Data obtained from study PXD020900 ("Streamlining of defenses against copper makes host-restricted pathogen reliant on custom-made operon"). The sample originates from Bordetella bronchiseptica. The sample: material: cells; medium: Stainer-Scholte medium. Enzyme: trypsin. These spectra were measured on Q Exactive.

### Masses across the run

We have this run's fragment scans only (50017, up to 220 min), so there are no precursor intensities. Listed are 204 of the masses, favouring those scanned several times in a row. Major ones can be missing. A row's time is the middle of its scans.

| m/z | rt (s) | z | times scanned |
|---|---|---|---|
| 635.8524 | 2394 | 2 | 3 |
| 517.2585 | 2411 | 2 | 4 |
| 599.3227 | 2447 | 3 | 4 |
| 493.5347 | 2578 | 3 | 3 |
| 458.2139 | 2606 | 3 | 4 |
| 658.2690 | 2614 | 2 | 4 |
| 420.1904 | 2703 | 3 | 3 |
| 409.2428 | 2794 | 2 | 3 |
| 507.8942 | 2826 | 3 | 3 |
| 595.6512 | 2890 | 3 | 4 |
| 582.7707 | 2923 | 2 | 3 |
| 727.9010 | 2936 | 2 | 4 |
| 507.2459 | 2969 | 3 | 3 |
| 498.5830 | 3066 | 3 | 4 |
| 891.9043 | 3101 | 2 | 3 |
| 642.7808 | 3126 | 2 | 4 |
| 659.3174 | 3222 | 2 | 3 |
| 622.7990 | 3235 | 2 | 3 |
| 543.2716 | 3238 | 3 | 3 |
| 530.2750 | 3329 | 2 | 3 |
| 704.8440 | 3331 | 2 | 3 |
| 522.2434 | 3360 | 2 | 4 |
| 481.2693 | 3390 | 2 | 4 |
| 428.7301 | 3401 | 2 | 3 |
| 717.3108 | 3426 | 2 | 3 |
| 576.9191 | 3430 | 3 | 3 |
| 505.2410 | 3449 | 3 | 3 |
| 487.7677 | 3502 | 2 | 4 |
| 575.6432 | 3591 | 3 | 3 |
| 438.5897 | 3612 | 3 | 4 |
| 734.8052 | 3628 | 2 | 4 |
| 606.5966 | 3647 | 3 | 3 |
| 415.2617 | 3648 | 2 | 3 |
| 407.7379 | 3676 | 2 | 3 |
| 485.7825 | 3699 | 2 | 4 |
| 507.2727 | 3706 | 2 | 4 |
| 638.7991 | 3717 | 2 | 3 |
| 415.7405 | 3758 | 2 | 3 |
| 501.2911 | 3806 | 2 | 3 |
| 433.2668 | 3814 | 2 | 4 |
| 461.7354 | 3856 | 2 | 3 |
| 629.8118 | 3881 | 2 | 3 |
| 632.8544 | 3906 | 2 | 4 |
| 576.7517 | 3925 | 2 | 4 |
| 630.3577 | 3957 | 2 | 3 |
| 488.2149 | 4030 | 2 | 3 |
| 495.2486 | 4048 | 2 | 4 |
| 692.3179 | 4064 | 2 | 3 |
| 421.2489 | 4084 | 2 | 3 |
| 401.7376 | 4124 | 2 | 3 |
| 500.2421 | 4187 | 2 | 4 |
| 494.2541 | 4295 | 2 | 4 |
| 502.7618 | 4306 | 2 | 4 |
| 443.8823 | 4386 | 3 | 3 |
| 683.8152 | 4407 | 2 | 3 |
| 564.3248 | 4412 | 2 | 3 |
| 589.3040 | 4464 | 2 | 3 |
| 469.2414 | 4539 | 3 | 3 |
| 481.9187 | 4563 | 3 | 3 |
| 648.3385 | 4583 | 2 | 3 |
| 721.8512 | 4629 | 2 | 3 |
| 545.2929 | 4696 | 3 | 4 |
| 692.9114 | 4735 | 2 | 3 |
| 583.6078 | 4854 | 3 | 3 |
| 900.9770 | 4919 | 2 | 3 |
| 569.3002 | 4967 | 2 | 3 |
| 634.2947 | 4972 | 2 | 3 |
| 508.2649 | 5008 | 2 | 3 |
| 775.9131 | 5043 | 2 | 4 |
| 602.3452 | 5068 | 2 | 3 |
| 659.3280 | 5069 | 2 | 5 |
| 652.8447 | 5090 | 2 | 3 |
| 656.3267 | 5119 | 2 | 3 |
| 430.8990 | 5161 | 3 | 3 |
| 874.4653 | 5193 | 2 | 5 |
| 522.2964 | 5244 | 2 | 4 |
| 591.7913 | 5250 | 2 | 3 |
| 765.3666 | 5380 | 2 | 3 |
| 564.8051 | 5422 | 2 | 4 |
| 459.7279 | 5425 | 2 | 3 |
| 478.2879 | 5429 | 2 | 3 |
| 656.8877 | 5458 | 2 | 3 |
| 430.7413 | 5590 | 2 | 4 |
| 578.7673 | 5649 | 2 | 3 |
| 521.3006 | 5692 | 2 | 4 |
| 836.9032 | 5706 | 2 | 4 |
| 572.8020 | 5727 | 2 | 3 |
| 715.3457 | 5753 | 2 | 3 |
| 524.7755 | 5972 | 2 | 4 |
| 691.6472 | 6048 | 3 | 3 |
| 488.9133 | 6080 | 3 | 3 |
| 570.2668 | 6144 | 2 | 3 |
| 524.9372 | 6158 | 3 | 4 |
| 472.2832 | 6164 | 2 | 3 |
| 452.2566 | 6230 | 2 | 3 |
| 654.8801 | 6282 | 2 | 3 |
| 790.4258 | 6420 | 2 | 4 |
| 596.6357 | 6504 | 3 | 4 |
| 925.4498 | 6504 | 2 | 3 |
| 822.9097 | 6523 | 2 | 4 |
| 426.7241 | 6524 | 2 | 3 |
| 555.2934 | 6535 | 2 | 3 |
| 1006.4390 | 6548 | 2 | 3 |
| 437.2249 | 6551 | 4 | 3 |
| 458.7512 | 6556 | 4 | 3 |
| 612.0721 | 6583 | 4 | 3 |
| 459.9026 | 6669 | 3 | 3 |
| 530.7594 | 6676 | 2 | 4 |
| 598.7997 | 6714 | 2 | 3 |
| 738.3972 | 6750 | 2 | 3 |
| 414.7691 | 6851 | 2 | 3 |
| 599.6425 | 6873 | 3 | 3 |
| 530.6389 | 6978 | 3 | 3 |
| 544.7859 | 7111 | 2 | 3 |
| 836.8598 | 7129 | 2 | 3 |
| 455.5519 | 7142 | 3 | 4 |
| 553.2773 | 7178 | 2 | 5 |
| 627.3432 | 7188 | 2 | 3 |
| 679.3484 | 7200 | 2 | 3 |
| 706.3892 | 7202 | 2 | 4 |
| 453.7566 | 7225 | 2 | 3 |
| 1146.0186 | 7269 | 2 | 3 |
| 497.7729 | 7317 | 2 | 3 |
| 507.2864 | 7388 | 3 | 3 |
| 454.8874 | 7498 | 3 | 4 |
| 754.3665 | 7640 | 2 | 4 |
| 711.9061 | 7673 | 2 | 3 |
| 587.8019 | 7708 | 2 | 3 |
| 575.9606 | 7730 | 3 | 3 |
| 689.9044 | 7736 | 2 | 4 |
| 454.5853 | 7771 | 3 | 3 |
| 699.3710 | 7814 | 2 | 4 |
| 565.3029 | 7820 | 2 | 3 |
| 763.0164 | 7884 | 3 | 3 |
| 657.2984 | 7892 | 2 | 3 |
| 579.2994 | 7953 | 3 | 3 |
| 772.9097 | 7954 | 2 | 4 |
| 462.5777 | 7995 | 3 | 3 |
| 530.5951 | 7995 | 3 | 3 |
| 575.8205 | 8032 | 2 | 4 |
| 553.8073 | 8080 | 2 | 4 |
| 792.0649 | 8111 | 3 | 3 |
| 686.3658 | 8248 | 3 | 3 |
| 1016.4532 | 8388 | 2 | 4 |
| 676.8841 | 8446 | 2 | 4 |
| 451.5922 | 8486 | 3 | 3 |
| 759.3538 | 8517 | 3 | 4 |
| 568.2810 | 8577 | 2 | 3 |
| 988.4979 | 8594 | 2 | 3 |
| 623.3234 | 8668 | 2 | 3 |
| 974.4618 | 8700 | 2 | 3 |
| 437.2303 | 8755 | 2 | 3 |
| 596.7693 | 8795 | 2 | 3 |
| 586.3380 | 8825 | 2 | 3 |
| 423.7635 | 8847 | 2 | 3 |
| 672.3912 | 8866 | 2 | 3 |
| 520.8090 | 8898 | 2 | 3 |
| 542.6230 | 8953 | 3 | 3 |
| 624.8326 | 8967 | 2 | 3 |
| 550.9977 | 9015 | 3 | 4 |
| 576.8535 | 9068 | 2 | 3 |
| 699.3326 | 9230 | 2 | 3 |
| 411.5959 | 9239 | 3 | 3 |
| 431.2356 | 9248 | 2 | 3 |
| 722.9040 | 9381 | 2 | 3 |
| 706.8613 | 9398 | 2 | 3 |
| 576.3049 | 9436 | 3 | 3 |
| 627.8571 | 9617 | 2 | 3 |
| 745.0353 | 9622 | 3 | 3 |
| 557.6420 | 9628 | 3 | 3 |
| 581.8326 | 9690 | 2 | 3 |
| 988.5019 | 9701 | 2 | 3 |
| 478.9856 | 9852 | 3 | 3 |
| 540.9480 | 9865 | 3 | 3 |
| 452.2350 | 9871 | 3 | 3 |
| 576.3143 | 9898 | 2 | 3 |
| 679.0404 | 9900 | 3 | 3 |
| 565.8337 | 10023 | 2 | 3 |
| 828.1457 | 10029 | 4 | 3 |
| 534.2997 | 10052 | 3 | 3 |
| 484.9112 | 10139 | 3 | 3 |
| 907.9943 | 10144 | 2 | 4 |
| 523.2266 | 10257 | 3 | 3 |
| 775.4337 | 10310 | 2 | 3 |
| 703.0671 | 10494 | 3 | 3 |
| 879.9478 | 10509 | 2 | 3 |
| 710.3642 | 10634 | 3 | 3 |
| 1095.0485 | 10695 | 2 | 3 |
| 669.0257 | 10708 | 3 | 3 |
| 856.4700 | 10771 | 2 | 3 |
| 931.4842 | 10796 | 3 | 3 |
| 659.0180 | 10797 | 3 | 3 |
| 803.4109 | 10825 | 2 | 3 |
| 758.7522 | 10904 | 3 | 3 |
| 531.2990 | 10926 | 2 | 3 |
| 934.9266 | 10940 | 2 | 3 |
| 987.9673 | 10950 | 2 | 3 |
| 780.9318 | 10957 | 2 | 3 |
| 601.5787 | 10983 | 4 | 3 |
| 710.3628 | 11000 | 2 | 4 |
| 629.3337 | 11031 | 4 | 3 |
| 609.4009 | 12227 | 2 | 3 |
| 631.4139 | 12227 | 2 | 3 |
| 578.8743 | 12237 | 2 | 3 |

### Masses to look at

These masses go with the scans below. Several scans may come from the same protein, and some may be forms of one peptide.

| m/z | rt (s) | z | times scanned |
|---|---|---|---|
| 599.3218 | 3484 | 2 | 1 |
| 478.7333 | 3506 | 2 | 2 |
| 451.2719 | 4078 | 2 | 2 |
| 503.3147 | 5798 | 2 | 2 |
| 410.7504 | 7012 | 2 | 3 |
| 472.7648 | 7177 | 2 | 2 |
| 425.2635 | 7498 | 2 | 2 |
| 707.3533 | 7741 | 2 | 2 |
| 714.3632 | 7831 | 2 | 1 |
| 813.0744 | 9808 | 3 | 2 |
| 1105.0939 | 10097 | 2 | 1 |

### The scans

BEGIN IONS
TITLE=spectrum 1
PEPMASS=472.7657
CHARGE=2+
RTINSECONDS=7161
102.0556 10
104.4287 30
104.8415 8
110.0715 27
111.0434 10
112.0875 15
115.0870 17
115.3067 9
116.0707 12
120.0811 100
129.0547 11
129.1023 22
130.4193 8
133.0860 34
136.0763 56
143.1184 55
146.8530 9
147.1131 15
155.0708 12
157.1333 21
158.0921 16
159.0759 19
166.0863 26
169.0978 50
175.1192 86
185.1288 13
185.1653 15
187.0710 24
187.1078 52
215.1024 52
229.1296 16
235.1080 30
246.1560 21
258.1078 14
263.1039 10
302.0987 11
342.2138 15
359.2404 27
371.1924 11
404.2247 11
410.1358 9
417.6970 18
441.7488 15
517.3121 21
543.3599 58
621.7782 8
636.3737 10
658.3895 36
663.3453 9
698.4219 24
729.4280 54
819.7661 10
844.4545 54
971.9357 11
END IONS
Annotated peaks:
175.12  y1
246.16  y2
359.24  y3
543.36  y5
658.39  y6
729.43  y7
844.45  y8
215.10  b2
158.09  y1-NH3
229.13  y2-NH3
342.21  y3-NH3
187.11  a2
258.11  internal ADA
302.10  internal DAD
371.19  internal ADAL
112.09  R-NH3 immonium
Putative IDs: {"VDADALLAR picked at isotope +1": "near certain, 99%"}
Protein: Amino-acid acetyltransferase (argA, A0ABR4RHQ3)

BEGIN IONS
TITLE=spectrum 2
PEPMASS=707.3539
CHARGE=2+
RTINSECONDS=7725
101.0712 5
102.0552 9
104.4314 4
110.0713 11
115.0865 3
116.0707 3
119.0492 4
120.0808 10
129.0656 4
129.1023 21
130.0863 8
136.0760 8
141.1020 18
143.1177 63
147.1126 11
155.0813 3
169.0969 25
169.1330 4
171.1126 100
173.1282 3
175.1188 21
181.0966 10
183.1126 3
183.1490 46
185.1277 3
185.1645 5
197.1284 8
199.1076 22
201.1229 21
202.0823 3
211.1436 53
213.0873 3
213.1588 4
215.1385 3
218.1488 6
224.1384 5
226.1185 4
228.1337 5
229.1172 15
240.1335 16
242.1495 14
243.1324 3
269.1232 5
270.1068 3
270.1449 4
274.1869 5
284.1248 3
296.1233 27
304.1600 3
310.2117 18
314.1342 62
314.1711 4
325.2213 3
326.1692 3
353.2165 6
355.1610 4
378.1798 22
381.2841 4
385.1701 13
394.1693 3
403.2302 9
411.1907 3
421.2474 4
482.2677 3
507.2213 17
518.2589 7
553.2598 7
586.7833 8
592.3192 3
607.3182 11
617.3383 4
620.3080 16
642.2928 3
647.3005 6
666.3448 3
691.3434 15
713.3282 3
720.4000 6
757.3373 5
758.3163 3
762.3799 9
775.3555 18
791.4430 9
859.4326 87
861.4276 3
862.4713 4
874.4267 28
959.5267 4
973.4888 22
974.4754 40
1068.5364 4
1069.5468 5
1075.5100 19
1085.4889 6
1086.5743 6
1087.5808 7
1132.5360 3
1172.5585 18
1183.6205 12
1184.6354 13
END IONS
Annotated peaks:
147.11  y1
218.15  y2
378.18  y3
507.22  y4
620.31  y5
691.34  y6
762.38  y7
859.43  y8
1075.51  y10
1172.56  y11
586.78  y11++
171.11  b2
242.15  b3
129.10  y1-H2O
130.09  y1-NH3
201.12  y2-NH3
224.14  b3-H2O
143.12  a2
240.13  internal PAA
270.14  internal APT
284.12  internal DPA
296.12  internal PTD-H2O
314.13  internal PTD
314.17  internal ALE
353.22  internal PAAL
355.16  internal DPAA
385.17  internal APTD
553.26  internal PTDPAA
642.29  internal PAALEC[+57.0215]
102.06  E immonium
Putative IDs: {"GLAPTDPAALEC[+57.0215]AK": "near certain, 99%"}
Protein: Amino-acid acetyltransferase (argA, A0ABR4RHQ3)
Likely interfering peptide: VEPLVVQEDVER/2 at m/z 706.37, with y1 175.12, b2 229.12, y2 304.16, b3 326.17, y3 403.23, y4 518.26, y5 647.30, y6 775.36, y7 874.43, y8 973.49, y9 1086.57

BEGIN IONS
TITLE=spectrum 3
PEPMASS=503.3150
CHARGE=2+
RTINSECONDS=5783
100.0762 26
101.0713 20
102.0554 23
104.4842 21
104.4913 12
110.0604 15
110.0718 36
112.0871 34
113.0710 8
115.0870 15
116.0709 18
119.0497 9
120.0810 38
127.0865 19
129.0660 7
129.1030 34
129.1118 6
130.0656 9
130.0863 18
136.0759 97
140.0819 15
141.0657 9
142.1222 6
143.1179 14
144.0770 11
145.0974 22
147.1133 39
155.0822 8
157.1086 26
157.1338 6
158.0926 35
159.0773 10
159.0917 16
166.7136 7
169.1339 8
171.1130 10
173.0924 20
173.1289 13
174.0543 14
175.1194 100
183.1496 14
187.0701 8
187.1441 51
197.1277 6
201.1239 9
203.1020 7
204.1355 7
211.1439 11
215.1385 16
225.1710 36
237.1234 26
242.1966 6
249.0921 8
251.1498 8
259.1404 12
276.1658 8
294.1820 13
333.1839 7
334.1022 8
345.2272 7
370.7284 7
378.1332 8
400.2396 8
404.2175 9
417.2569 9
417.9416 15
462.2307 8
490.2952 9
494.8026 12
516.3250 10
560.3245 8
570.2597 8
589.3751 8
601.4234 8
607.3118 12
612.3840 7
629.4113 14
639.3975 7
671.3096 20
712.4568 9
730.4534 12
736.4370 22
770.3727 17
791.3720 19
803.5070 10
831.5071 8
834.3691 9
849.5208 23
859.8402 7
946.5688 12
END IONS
Annotated peaks:
175.12  y1
276.17  y2
490.30  y4
589.38  y5
736.44  y6
849.52  y7
417.26  b3
516.33  b4
629.41  b5
730.45  b6
831.51  b7
157.11  y1-H2O
158.09  y1-NH3
259.14  y2-NH3
400.24  b3-NH3
612.38  b5-NH3
712.46  b6-H2O
129.11  a1
242.20  a2
803.51  a7
494.80  precursor-NH3++
112.09  R-NH3 immonium
120.08  F immonium
Putative IDs: {"RLFVLTTR": "near certain, 99%"}
Protein: Amino-acid acetyltransferase (argA, A0ABR4RHQ3)

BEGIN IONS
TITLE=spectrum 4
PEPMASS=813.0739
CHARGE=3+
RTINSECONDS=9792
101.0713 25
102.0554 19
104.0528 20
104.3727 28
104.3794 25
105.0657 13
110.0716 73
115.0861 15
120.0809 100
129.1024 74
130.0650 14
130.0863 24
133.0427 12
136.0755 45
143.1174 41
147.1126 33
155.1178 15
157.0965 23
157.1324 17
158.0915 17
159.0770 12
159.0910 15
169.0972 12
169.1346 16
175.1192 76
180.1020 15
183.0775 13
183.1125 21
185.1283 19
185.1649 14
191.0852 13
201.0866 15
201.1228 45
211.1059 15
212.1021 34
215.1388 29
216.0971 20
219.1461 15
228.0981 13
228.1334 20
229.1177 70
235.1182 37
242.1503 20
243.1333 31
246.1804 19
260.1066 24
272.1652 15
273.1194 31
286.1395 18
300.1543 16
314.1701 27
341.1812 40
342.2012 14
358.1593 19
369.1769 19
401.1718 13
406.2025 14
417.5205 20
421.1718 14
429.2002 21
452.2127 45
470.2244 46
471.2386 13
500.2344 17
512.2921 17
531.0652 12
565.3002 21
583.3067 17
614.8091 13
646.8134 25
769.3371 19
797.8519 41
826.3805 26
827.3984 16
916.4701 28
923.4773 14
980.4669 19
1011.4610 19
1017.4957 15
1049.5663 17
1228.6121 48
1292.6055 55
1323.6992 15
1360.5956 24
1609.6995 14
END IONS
Annotated peaks:
175.12  y1
512.29  y4
980.47  y8
1292.61  y11
646.81  y11++
229.12  b2
342.20  b3
471.24  b4
158.09  y1-NH3
916.47  y8-CH4SO
1228.61  y11-CH4SO
614.81  y11-CH4SO++
211.11  b2-H2O
201.12  a2
273.12  internal SQG
314.17  internal IEA
358.16  internal DIE
101.07  Q immonium
102.06  E immonium
104.05  M immonium
110.07  H immonium
120.08  F immonium
Putative IDs: {"LDIEAAFSQGLPNTPM[+15.9949]SHSHIR": "likely, 65%", "anything else": "long shot, 35%"}
Protein: Amino-acid acetyltransferase (argA, A0ABR4RHQ3), if the peptide is right

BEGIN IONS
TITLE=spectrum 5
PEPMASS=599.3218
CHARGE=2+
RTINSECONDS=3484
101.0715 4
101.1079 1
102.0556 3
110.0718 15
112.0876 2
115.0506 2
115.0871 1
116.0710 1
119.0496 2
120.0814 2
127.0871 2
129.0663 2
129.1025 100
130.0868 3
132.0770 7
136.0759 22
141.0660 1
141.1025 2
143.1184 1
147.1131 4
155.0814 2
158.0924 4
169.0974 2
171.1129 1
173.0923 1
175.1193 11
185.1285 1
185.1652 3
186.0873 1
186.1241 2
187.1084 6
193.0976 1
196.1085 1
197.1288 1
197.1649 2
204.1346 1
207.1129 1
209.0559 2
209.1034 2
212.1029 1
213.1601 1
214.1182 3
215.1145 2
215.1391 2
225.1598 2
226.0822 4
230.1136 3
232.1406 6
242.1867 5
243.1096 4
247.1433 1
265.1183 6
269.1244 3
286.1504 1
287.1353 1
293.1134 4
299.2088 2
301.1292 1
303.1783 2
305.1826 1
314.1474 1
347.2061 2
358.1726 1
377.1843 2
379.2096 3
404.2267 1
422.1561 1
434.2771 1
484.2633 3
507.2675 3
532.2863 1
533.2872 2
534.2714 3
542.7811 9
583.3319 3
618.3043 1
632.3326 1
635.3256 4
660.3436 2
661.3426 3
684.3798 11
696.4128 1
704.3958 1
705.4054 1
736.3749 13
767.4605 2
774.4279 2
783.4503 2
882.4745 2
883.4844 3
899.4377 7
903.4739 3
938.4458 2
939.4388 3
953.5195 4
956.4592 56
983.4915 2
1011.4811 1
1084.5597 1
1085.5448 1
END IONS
Annotated peaks:
175.12  y1
232.14  y2
379.21  y3
507.27  y4
635.33  y5
736.37  y6
899.44  y7
956.46  y8
1084.56  y9
542.78  y9++
242.19  b2
299.21  b3
158.09  y1-NH3
215.11  y2-NH3
618.30  y5-NH3
938.45  y8-H2O
939.44  y8-NH3
534.27  y9-NH3++
225.16  b2-NH3
358.17  internal TQQ
101.07  Q immonium
101.11  K immonium
112.09  R-NH3 immonium
120.08  F immonium
136.08  Y immonium
Putative IDs: {"LKGYTQQFGR": "near certain, 99%"}
Protein: Amino-acid acetyltransferase (argA, A0ABR4RHQ3)
Likely interfering peptide: YEELQQTAGR/2 at m/z 597.79, with b2 293.11, y3 303.18, y4 404.23, b3 422.16, y5 532.29, y6 660.34

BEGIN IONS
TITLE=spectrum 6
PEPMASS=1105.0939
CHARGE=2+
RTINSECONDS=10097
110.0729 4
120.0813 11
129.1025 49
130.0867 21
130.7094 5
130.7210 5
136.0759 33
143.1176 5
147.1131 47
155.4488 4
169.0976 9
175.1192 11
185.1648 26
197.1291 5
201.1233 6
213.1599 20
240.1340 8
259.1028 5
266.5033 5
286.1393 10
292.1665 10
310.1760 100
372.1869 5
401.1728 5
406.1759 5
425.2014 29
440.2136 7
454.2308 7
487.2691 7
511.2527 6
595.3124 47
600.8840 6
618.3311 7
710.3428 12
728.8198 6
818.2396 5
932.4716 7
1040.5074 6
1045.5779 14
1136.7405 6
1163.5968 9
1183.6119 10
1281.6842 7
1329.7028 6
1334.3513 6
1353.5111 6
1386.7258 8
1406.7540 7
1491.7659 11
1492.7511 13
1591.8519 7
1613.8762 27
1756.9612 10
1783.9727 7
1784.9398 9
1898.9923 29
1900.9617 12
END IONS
Annotated peaks:
147.11  y1
310.18  y2
425.20  y3
595.31  y5
710.34  y6
1163.60  y11
1491.77  y14
213.16  b2
618.33  b6
1045.58  b10
1613.88  b16
1783.97  b18
1898.99  b19
129.10  y1-H2O
130.09  y1-NH3
292.17  y2-H2O
454.23  b5-NH3
185.16  a2
201.12  internal LS
259.10  internal SGN
286.14  internal DGI
372.19  internal LSGN
406.18  internal SGNF
120.08  F immonium
136.08  Y immonium
Putative IDs: {"VLSGNFVTARPTGVVDGIDYK picked at isotope +1": "very likely, 90%"}
Protein: Amino-acid acetyltransferase (argA, A0ABR4RHQ3)

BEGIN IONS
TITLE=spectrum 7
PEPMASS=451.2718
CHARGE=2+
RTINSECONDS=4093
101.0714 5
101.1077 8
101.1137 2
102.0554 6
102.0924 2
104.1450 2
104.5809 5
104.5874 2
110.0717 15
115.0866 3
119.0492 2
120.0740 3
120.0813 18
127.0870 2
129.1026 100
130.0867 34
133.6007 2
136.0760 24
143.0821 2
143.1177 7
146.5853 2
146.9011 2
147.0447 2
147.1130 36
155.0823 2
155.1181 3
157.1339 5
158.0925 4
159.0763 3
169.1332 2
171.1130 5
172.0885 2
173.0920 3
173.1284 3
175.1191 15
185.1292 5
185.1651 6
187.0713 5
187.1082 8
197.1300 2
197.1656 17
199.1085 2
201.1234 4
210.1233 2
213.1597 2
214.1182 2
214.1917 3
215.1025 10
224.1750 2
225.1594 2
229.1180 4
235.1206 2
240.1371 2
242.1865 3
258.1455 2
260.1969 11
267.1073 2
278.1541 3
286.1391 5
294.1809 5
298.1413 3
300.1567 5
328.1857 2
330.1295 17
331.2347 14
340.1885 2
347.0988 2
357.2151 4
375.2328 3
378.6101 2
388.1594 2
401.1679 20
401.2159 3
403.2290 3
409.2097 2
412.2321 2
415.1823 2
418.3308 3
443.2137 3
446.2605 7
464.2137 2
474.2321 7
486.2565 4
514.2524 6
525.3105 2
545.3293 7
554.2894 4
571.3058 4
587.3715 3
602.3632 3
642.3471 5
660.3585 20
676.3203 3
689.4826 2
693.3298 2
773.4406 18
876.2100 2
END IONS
Annotated peaks:
147.11  y1
260.20  y2
331.23  y3
446.26  y4
545.33  y5
660.36  y6
773.44  y7
242.19  b2
357.22  b3
571.31  b5
642.35  b6
129.10  y1-H2O
130.09  y1-NH3
224.18  b2-H2O
225.16  b2-NH3
340.19  b3-NH3
101.11  a1
214.19  a2
286.14  internal VDA
300.16  internal DAL
328.19  internal IDV
330.13  internal DVD
401.17  internal DVDA
443.21  internal IDVD
Putative IDs: {"KIDVDALK": "near certain, 99%"}
Protein: Amino-acid acetyltransferase (argA, A0ABR4RHQ3)

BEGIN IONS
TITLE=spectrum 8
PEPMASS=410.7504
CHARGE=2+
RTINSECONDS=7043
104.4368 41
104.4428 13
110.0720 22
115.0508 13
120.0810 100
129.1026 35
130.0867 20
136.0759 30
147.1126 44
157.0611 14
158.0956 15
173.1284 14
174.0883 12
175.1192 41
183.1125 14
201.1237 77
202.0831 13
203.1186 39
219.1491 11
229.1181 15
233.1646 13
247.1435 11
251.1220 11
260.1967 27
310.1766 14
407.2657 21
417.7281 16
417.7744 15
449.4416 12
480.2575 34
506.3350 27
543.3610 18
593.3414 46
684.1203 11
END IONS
Annotated peaks:
147.11  y1
260.20  y2
407.27  y3
506.34  y4
202.08  b2
129.10  y1-H2O
130.09  y1-NH3
174.09  a2
120.08  F immonium
Putative IDs: {"NSLVFIK": "near certain, 99%"}
Protein: Amino-acid acetyltransferase (argA, A0ABR4RHQ3)

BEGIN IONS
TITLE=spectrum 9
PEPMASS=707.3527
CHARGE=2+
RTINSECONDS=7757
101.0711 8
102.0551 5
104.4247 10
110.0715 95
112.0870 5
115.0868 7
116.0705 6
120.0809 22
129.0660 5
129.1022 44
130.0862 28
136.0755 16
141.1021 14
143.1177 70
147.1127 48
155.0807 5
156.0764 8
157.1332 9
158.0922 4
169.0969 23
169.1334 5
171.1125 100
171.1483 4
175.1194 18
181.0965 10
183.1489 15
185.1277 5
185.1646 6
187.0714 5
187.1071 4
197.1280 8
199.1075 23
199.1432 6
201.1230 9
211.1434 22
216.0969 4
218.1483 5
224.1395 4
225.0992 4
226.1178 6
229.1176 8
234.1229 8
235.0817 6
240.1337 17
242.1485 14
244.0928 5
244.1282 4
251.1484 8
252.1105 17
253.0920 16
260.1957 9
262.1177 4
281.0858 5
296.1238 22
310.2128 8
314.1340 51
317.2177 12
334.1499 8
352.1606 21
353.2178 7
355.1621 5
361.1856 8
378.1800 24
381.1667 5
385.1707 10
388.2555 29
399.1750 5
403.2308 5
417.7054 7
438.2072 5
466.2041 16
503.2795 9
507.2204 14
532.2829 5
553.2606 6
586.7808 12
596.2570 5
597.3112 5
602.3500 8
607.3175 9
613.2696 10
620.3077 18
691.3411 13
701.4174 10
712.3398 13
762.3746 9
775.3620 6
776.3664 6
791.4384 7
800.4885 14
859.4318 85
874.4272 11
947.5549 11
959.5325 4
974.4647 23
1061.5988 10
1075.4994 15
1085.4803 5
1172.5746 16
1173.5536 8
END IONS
Same precursor as scan 2. Recurring here: scan 2's y4, y5, y6, y7, y8, y10, y11 and y11++.
Annotated peaks:
147.11  y1
218.15  y2
378.18  y3
507.22  y4
620.31  y5
691.34  y6
762.37  y7
859.43  y8
974.46  y9
1075.50  y10
1172.57  y11
586.78  y11++
171.11  b2
242.15  b3
129.10  y1-H2O
130.09  y1-NH3
201.12  y2-NH3
224.14  b3-H2O
143.12  a2
240.13  internal PAA
296.12  internal PTD-H2O
314.13  internal PTD
353.22  internal PAAL
355.16  internal DPAA
385.17  internal APTD
553.26  internal PTDPAA
102.06  E immonium
Putative IDs: {"GLAPTDPAALEC[+57.0215]AK": "near certain, 99%"}
Protein: Amino-acid acetyltransferase (argA, A0ABR4RHQ3)

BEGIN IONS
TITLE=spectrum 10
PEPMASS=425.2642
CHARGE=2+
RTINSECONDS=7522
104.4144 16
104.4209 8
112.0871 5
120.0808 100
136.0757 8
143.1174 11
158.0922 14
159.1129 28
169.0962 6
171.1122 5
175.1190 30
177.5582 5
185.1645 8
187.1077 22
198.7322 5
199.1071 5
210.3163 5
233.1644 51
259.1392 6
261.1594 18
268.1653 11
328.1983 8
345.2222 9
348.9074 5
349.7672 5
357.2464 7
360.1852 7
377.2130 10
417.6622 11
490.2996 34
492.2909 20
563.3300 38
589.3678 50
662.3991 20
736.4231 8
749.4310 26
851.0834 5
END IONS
Against scan 3, the neutral mass is about 156.10 Da lighter. Shared peaks include that scan's y1, y4, y5 and y6. Shifted by that mass: scan 3's b3 to 261.16 (b2 here).
Annotated peaks:
175.12  y1
377.21  y3
490.30  y4
589.37  y5
736.42  y6
261.16  b2
158.09  y1-NH3
259.14  y2-NH3
360.19  y3-NH3
233.16  a2
112.09  R-NH3 immonium
120.08  F immonium
Putative IDs: {"LFVLTTR": "near certain, 99%"}
Protein: Amino-acid acetyltransferase (argA, A0ABR4RHQ3)
Likely interfering peptide: VSVAFGLR/2 at m/z 424.75, with b2 187.11, y3 345.22, y4 492.29, y5 563.33, y6 662.40, y7 749.43

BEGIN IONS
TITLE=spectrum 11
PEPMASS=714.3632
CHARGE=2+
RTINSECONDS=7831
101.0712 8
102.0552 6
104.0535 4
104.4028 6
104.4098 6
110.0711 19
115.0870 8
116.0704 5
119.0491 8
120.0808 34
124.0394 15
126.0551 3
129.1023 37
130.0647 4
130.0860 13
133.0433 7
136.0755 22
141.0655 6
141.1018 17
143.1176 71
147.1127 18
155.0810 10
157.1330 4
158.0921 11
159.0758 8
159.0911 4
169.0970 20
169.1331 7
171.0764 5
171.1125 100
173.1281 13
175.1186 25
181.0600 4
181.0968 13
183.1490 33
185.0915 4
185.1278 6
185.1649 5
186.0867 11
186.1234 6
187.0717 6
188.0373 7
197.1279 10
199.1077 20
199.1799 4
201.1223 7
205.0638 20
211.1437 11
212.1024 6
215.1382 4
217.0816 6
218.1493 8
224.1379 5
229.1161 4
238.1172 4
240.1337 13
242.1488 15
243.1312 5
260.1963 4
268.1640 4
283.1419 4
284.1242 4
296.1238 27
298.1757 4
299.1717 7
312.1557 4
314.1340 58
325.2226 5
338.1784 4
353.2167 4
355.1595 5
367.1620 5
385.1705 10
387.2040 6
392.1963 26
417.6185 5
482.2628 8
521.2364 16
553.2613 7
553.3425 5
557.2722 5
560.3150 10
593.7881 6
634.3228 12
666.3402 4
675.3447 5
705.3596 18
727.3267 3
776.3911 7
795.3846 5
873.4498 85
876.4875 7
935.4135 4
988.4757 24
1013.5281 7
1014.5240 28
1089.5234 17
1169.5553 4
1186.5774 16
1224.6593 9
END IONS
Compared with scan 2, the neutral mass is about 14.02 Da heavier. Recurring here: scan 2's b2, b3, y1 and y2. Moved by the same mass: scan 2's y3 to 392.20, y4 to 521.24, y5 to 634.32, y6 to 705.36, y7 to 776.39.
Annotated peaks:
147.11  y1
218.15  y2
392.20  y3
521.24  y4
634.32  y5
705.36  y6
776.39  y7
873.45  y8
988.48  y9
1089.52  y10
1186.58  y11
593.79  y11++
171.11  b2
242.15  b3
129.10  y1-H2O
130.09  y1-NH3
201.12  y2-NH3
1169.56  y11-NH3
224.14  b3-H2O
143.12  a2
240.13  internal PAA
284.12  internal DPA
296.12  internal PTD-H2O
314.13  internal PTD
353.22  internal PAAL
355.16  internal DPAA
385.17  internal APTD
482.26  internal PAALE
553.26  internal PTDPAA
102.06  E immonium
Putative IDs: {"GLAPTDPAALEC[+71.0371]AK": "very likely, 90%"}
Protein: Amino-acid acetyltransferase (argA, A0ABR4RHQ3)

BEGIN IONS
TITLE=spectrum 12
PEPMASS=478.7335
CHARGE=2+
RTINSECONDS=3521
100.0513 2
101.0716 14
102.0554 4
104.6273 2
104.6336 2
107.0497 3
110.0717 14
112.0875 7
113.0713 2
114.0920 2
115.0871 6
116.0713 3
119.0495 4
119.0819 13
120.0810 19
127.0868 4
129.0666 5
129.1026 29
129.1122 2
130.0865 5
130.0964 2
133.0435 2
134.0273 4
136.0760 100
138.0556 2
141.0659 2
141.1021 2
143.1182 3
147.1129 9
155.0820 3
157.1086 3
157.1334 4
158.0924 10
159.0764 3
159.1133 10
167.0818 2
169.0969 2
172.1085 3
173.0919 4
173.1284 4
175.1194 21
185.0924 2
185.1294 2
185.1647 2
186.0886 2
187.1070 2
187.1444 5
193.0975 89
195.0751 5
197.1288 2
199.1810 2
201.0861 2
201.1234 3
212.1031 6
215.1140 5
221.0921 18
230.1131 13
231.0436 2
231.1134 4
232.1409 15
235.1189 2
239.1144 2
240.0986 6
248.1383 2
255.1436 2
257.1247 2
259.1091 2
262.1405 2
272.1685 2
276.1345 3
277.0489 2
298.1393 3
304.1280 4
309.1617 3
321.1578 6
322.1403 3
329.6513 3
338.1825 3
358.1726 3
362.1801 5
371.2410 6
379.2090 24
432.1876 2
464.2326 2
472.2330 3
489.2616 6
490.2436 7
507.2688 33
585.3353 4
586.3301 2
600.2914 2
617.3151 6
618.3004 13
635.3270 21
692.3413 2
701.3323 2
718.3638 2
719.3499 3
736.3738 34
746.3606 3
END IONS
Against scan 5, this peptide measures about 241.18 Da lighter. The peaks in common include that scan's y1, y2, y3, y4, y5 and y6.
Annotated peaks:
175.12  y1
232.14  y2
379.21  y3
507.27  y4
635.33  y5
736.37  y6
221.09  b2
322.14  b3
157.11  y1-H2O
158.09  y1-NH3
215.11  y2-NH3
362.18  y3-NH3
490.24  y4-NH3
618.30  y5-NH3
718.36  y6-H2O
719.35  y6-NH3
304.13  b3-H2O
432.19  b4-H2O
193.10  a2
212.10  internal TQ-H2O
230.11  internal TQ
248.14  internal QF-CO
257.12  internal QQ
276.13  internal QF
358.17  internal TQQ
101.07  Q immonium
112.09  R-NH3 immonium
120.08  F immonium
129.11  R immonium
136.08  Y immonium
Putative IDs: {"GYTQQFGR": "near certain, 99%"}
Protein: Amino-acid acetyltransferase (argA, A0ABR4RHQ3)

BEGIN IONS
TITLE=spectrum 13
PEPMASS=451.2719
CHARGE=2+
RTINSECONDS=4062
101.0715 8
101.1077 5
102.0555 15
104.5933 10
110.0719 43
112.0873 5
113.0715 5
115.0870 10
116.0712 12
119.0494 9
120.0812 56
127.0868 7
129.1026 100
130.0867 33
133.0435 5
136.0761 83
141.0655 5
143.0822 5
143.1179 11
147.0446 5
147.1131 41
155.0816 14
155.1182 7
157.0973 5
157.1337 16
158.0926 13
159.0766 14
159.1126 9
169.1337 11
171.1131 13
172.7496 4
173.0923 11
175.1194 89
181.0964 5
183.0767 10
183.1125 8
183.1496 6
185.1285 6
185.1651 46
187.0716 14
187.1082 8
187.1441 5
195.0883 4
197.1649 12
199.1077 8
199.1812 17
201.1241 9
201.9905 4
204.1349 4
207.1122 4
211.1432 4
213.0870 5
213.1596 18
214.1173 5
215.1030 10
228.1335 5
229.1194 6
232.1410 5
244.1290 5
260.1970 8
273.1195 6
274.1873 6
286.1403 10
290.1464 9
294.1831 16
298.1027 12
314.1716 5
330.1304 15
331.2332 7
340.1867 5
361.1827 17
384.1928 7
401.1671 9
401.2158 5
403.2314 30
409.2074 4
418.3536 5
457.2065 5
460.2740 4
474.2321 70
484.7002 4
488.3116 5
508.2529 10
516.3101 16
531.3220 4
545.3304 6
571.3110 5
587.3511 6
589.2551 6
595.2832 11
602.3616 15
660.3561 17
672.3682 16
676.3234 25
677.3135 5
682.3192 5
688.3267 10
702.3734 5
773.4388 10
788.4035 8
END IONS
The same precursor as scan 7. Shared peaks include that scan's b5, y1, y2, y3, y5, y6 and y7.
Annotated peaks:
147.11  y1
260.20  y2
331.23  y3
545.33  y5
660.36  y6
773.44  y7
571.31  b5
129.10  y1-H2O
130.09  y1-NH3
340.19  b3-NH3
101.11  a1
Putative IDs: {"KIDVDALK": "very likely, 90%"}
Protein: Amino-acid acetyltransferase (argA, A0ABR4RHQ3)

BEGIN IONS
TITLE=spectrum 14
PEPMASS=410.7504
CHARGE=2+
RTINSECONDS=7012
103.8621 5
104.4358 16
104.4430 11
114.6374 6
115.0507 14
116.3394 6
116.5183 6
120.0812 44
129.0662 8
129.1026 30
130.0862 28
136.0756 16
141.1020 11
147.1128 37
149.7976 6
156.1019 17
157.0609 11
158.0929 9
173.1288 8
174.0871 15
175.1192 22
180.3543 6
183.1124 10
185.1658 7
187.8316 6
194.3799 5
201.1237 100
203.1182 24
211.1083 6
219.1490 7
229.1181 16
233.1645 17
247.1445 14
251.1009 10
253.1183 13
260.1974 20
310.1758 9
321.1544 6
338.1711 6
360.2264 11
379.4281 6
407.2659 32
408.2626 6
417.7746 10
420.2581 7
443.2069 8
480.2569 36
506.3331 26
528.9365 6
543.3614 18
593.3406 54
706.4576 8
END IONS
Same precursor as scan 8. Shared peaks include scan 8's y1, y2, y3 and y4.
Annotated peaks:
147.11  y1
260.20  y2
407.27  y3
506.33  y4
706.46  y6
129.10  y1-H2O
130.09  y1-NH3
174.09  a2
360.23  internal LVF
120.08  F immonium
Putative IDs: {"NSLVFIK": "near certain, 99%"}
Protein: Amino-acid acetyltransferase (argA, A0ABR4RHQ3)

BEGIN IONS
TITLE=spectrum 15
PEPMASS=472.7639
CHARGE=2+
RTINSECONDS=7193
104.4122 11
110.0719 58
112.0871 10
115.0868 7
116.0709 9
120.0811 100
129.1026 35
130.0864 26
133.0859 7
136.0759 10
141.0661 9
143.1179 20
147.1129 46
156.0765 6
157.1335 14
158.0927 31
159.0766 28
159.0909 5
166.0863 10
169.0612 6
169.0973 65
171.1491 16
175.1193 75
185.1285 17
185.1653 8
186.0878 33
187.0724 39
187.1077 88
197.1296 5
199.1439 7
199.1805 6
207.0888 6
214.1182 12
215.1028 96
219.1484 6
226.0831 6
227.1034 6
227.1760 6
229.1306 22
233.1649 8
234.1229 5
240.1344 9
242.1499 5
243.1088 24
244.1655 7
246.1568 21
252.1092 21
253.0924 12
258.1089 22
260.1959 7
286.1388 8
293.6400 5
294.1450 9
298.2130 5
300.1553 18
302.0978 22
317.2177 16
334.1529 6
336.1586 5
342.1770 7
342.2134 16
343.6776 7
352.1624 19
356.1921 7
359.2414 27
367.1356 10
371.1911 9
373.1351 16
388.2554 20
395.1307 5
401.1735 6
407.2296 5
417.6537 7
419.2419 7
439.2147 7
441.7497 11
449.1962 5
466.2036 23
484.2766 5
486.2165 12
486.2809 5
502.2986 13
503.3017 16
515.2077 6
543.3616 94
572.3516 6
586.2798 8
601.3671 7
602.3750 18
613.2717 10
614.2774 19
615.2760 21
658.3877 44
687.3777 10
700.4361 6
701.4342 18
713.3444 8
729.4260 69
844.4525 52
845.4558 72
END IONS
Annotated peaks:
175.12  y1
246.16  y2
359.24  y3
543.36  y5
658.39  y6
729.43  y7
844.45  y8
215.10  b2
286.14  b3
158.09  y1-NH3
229.13  y2-NH3
342.21  y3-NH3
187.11  a2
258.11  internal ADA
298.21  internal ALL
300.16  internal DAL
302.10  internal DAD
371.19  internal ADAL
373.14  internal DADA
112.09  R-NH3 immonium
845.46  y8 isotope
Putative IDs: {"VDADALLAR picked at isotope +1": "near certain, 99%"}
Protein: Amino-acid acetyltransferase (argA, A0ABR4RHQ3)

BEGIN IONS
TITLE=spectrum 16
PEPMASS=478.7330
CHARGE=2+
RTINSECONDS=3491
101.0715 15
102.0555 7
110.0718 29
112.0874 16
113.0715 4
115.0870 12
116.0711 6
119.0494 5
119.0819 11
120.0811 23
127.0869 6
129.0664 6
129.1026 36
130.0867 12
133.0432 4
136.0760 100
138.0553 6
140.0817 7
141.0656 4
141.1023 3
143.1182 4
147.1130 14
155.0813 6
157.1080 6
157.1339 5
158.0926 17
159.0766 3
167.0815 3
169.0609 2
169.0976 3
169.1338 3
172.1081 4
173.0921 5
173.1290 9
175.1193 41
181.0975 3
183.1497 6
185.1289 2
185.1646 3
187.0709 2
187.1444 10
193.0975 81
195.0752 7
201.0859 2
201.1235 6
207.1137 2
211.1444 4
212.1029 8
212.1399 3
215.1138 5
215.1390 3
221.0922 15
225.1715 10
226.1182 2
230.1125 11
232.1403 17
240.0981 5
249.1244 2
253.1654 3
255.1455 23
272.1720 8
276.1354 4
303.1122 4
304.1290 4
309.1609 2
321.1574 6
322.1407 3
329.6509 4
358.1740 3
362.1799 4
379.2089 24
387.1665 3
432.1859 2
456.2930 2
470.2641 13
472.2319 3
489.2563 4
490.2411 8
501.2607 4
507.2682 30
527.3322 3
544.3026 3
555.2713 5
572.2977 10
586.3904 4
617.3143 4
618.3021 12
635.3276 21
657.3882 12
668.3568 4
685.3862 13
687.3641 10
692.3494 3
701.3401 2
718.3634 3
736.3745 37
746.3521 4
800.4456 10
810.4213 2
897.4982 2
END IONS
The same precursor as scan 12. Recurring here: scan 12's b2, b3, y1, y2, y3, y4, y5 and y6.
Annotated peaks:
175.12  y1
232.14  y2
379.21  y3
507.27  y4
635.33  y5
736.37  y6
221.09  b2
322.14  b3
157.11  y1-H2O
158.09  y1-NH3
215.11  y2-NH3
362.18  y3-NH3
489.26  y4-H2O
490.24  y4-NH3
618.30  y5-NH3
718.36  y6-H2O
304.13  b3-H2O
432.19  b4-H2O
193.10  a2
212.10  internal TQ-H2O
230.11  internal TQ
276.14  internal QF
358.17  internal TQQ
101.07  Q immonium
112.09  R-NH3 immonium
120.08  F immonium
136.08  Y immonium
Putative IDs: {"GYTQQFGR": "near certain, 99%"}
Protein: Amino-acid acetyltransferase (argA, A0ABR4RHQ3)
Likely interfering peptide: RLC[+57.0215]AALPR/2 at m/z 478.78, with y2 272.17, y4 456.29, b4 501.26, y5 527.33, b5 572.30, b6 685.39, y6 687.36, y7 800.45

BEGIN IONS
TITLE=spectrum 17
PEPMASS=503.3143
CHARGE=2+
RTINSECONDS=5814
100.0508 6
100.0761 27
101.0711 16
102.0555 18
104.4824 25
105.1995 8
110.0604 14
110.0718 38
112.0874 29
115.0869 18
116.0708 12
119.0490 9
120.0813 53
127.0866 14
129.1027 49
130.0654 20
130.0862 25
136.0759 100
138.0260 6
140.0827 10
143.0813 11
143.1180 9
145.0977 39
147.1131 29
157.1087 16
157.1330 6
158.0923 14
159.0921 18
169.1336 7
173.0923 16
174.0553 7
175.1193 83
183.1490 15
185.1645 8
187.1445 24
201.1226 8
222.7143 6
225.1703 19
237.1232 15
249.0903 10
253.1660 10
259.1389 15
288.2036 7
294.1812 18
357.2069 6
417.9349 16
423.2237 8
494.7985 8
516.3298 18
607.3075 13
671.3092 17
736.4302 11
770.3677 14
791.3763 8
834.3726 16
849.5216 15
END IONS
Same precursor as scan 3. Shared peaks include that scan's b4, y1, y6 and y7.
Annotated peaks:
175.12  y1
736.43  y6
849.52  y7
516.33  b4
157.11  y1-H2O
158.09  y1-NH3
259.14  y2-NH3
253.17  b2-NH3
494.80  precursor-NH3++
112.09  R-NH3 immonium
120.08  F immonium
Putative IDs: {"RLFVLTTR": "near certain, 98%"}
Protein: Amino-acid acetyltransferase (argA, A0ABR4RHQ3)

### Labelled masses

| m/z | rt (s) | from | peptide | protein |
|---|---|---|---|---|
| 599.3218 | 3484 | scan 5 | LKGYTQQFGR | argA |
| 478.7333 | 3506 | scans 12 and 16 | GYTQQFGR | argA |
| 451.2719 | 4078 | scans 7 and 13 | KIDVDALK | argA |
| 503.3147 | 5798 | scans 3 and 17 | RLFVLTTR | argA |
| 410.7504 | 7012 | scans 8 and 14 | NSLVFIK | argA |
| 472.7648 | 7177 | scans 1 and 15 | VDADALLAR picked at isotope +1 | argA |
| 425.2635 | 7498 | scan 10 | LFVLTTR | argA |
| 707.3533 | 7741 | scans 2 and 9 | GLAPTDPAALEC[+57.0215]AK | argA |
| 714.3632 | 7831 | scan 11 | GLAPTDPAALEC[+71.0371]AK | argA |
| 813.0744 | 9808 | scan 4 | LDIEAAFSQGLPNTPM[+15.9949]SHSHIR (uncertain) | argA, if the peptide is right |
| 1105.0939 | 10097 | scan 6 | VLSGNFVTARPTGVVDGIDYK picked at isotope +1 | argA |

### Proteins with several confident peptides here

- Scans 1, 2, 3, 5, 6, 7, 8, 9, 10, 11, 12, 13, 14, 15, 16 and 17: 9 peptides of Amino-acid acetyltransferase (argA, A0ABR4RHQ3). These scans cover residues 88-111, 141-161, 168-175, 241-249, 405-412 and 443-449 of its 451 residues. Scan 4 may belong here too.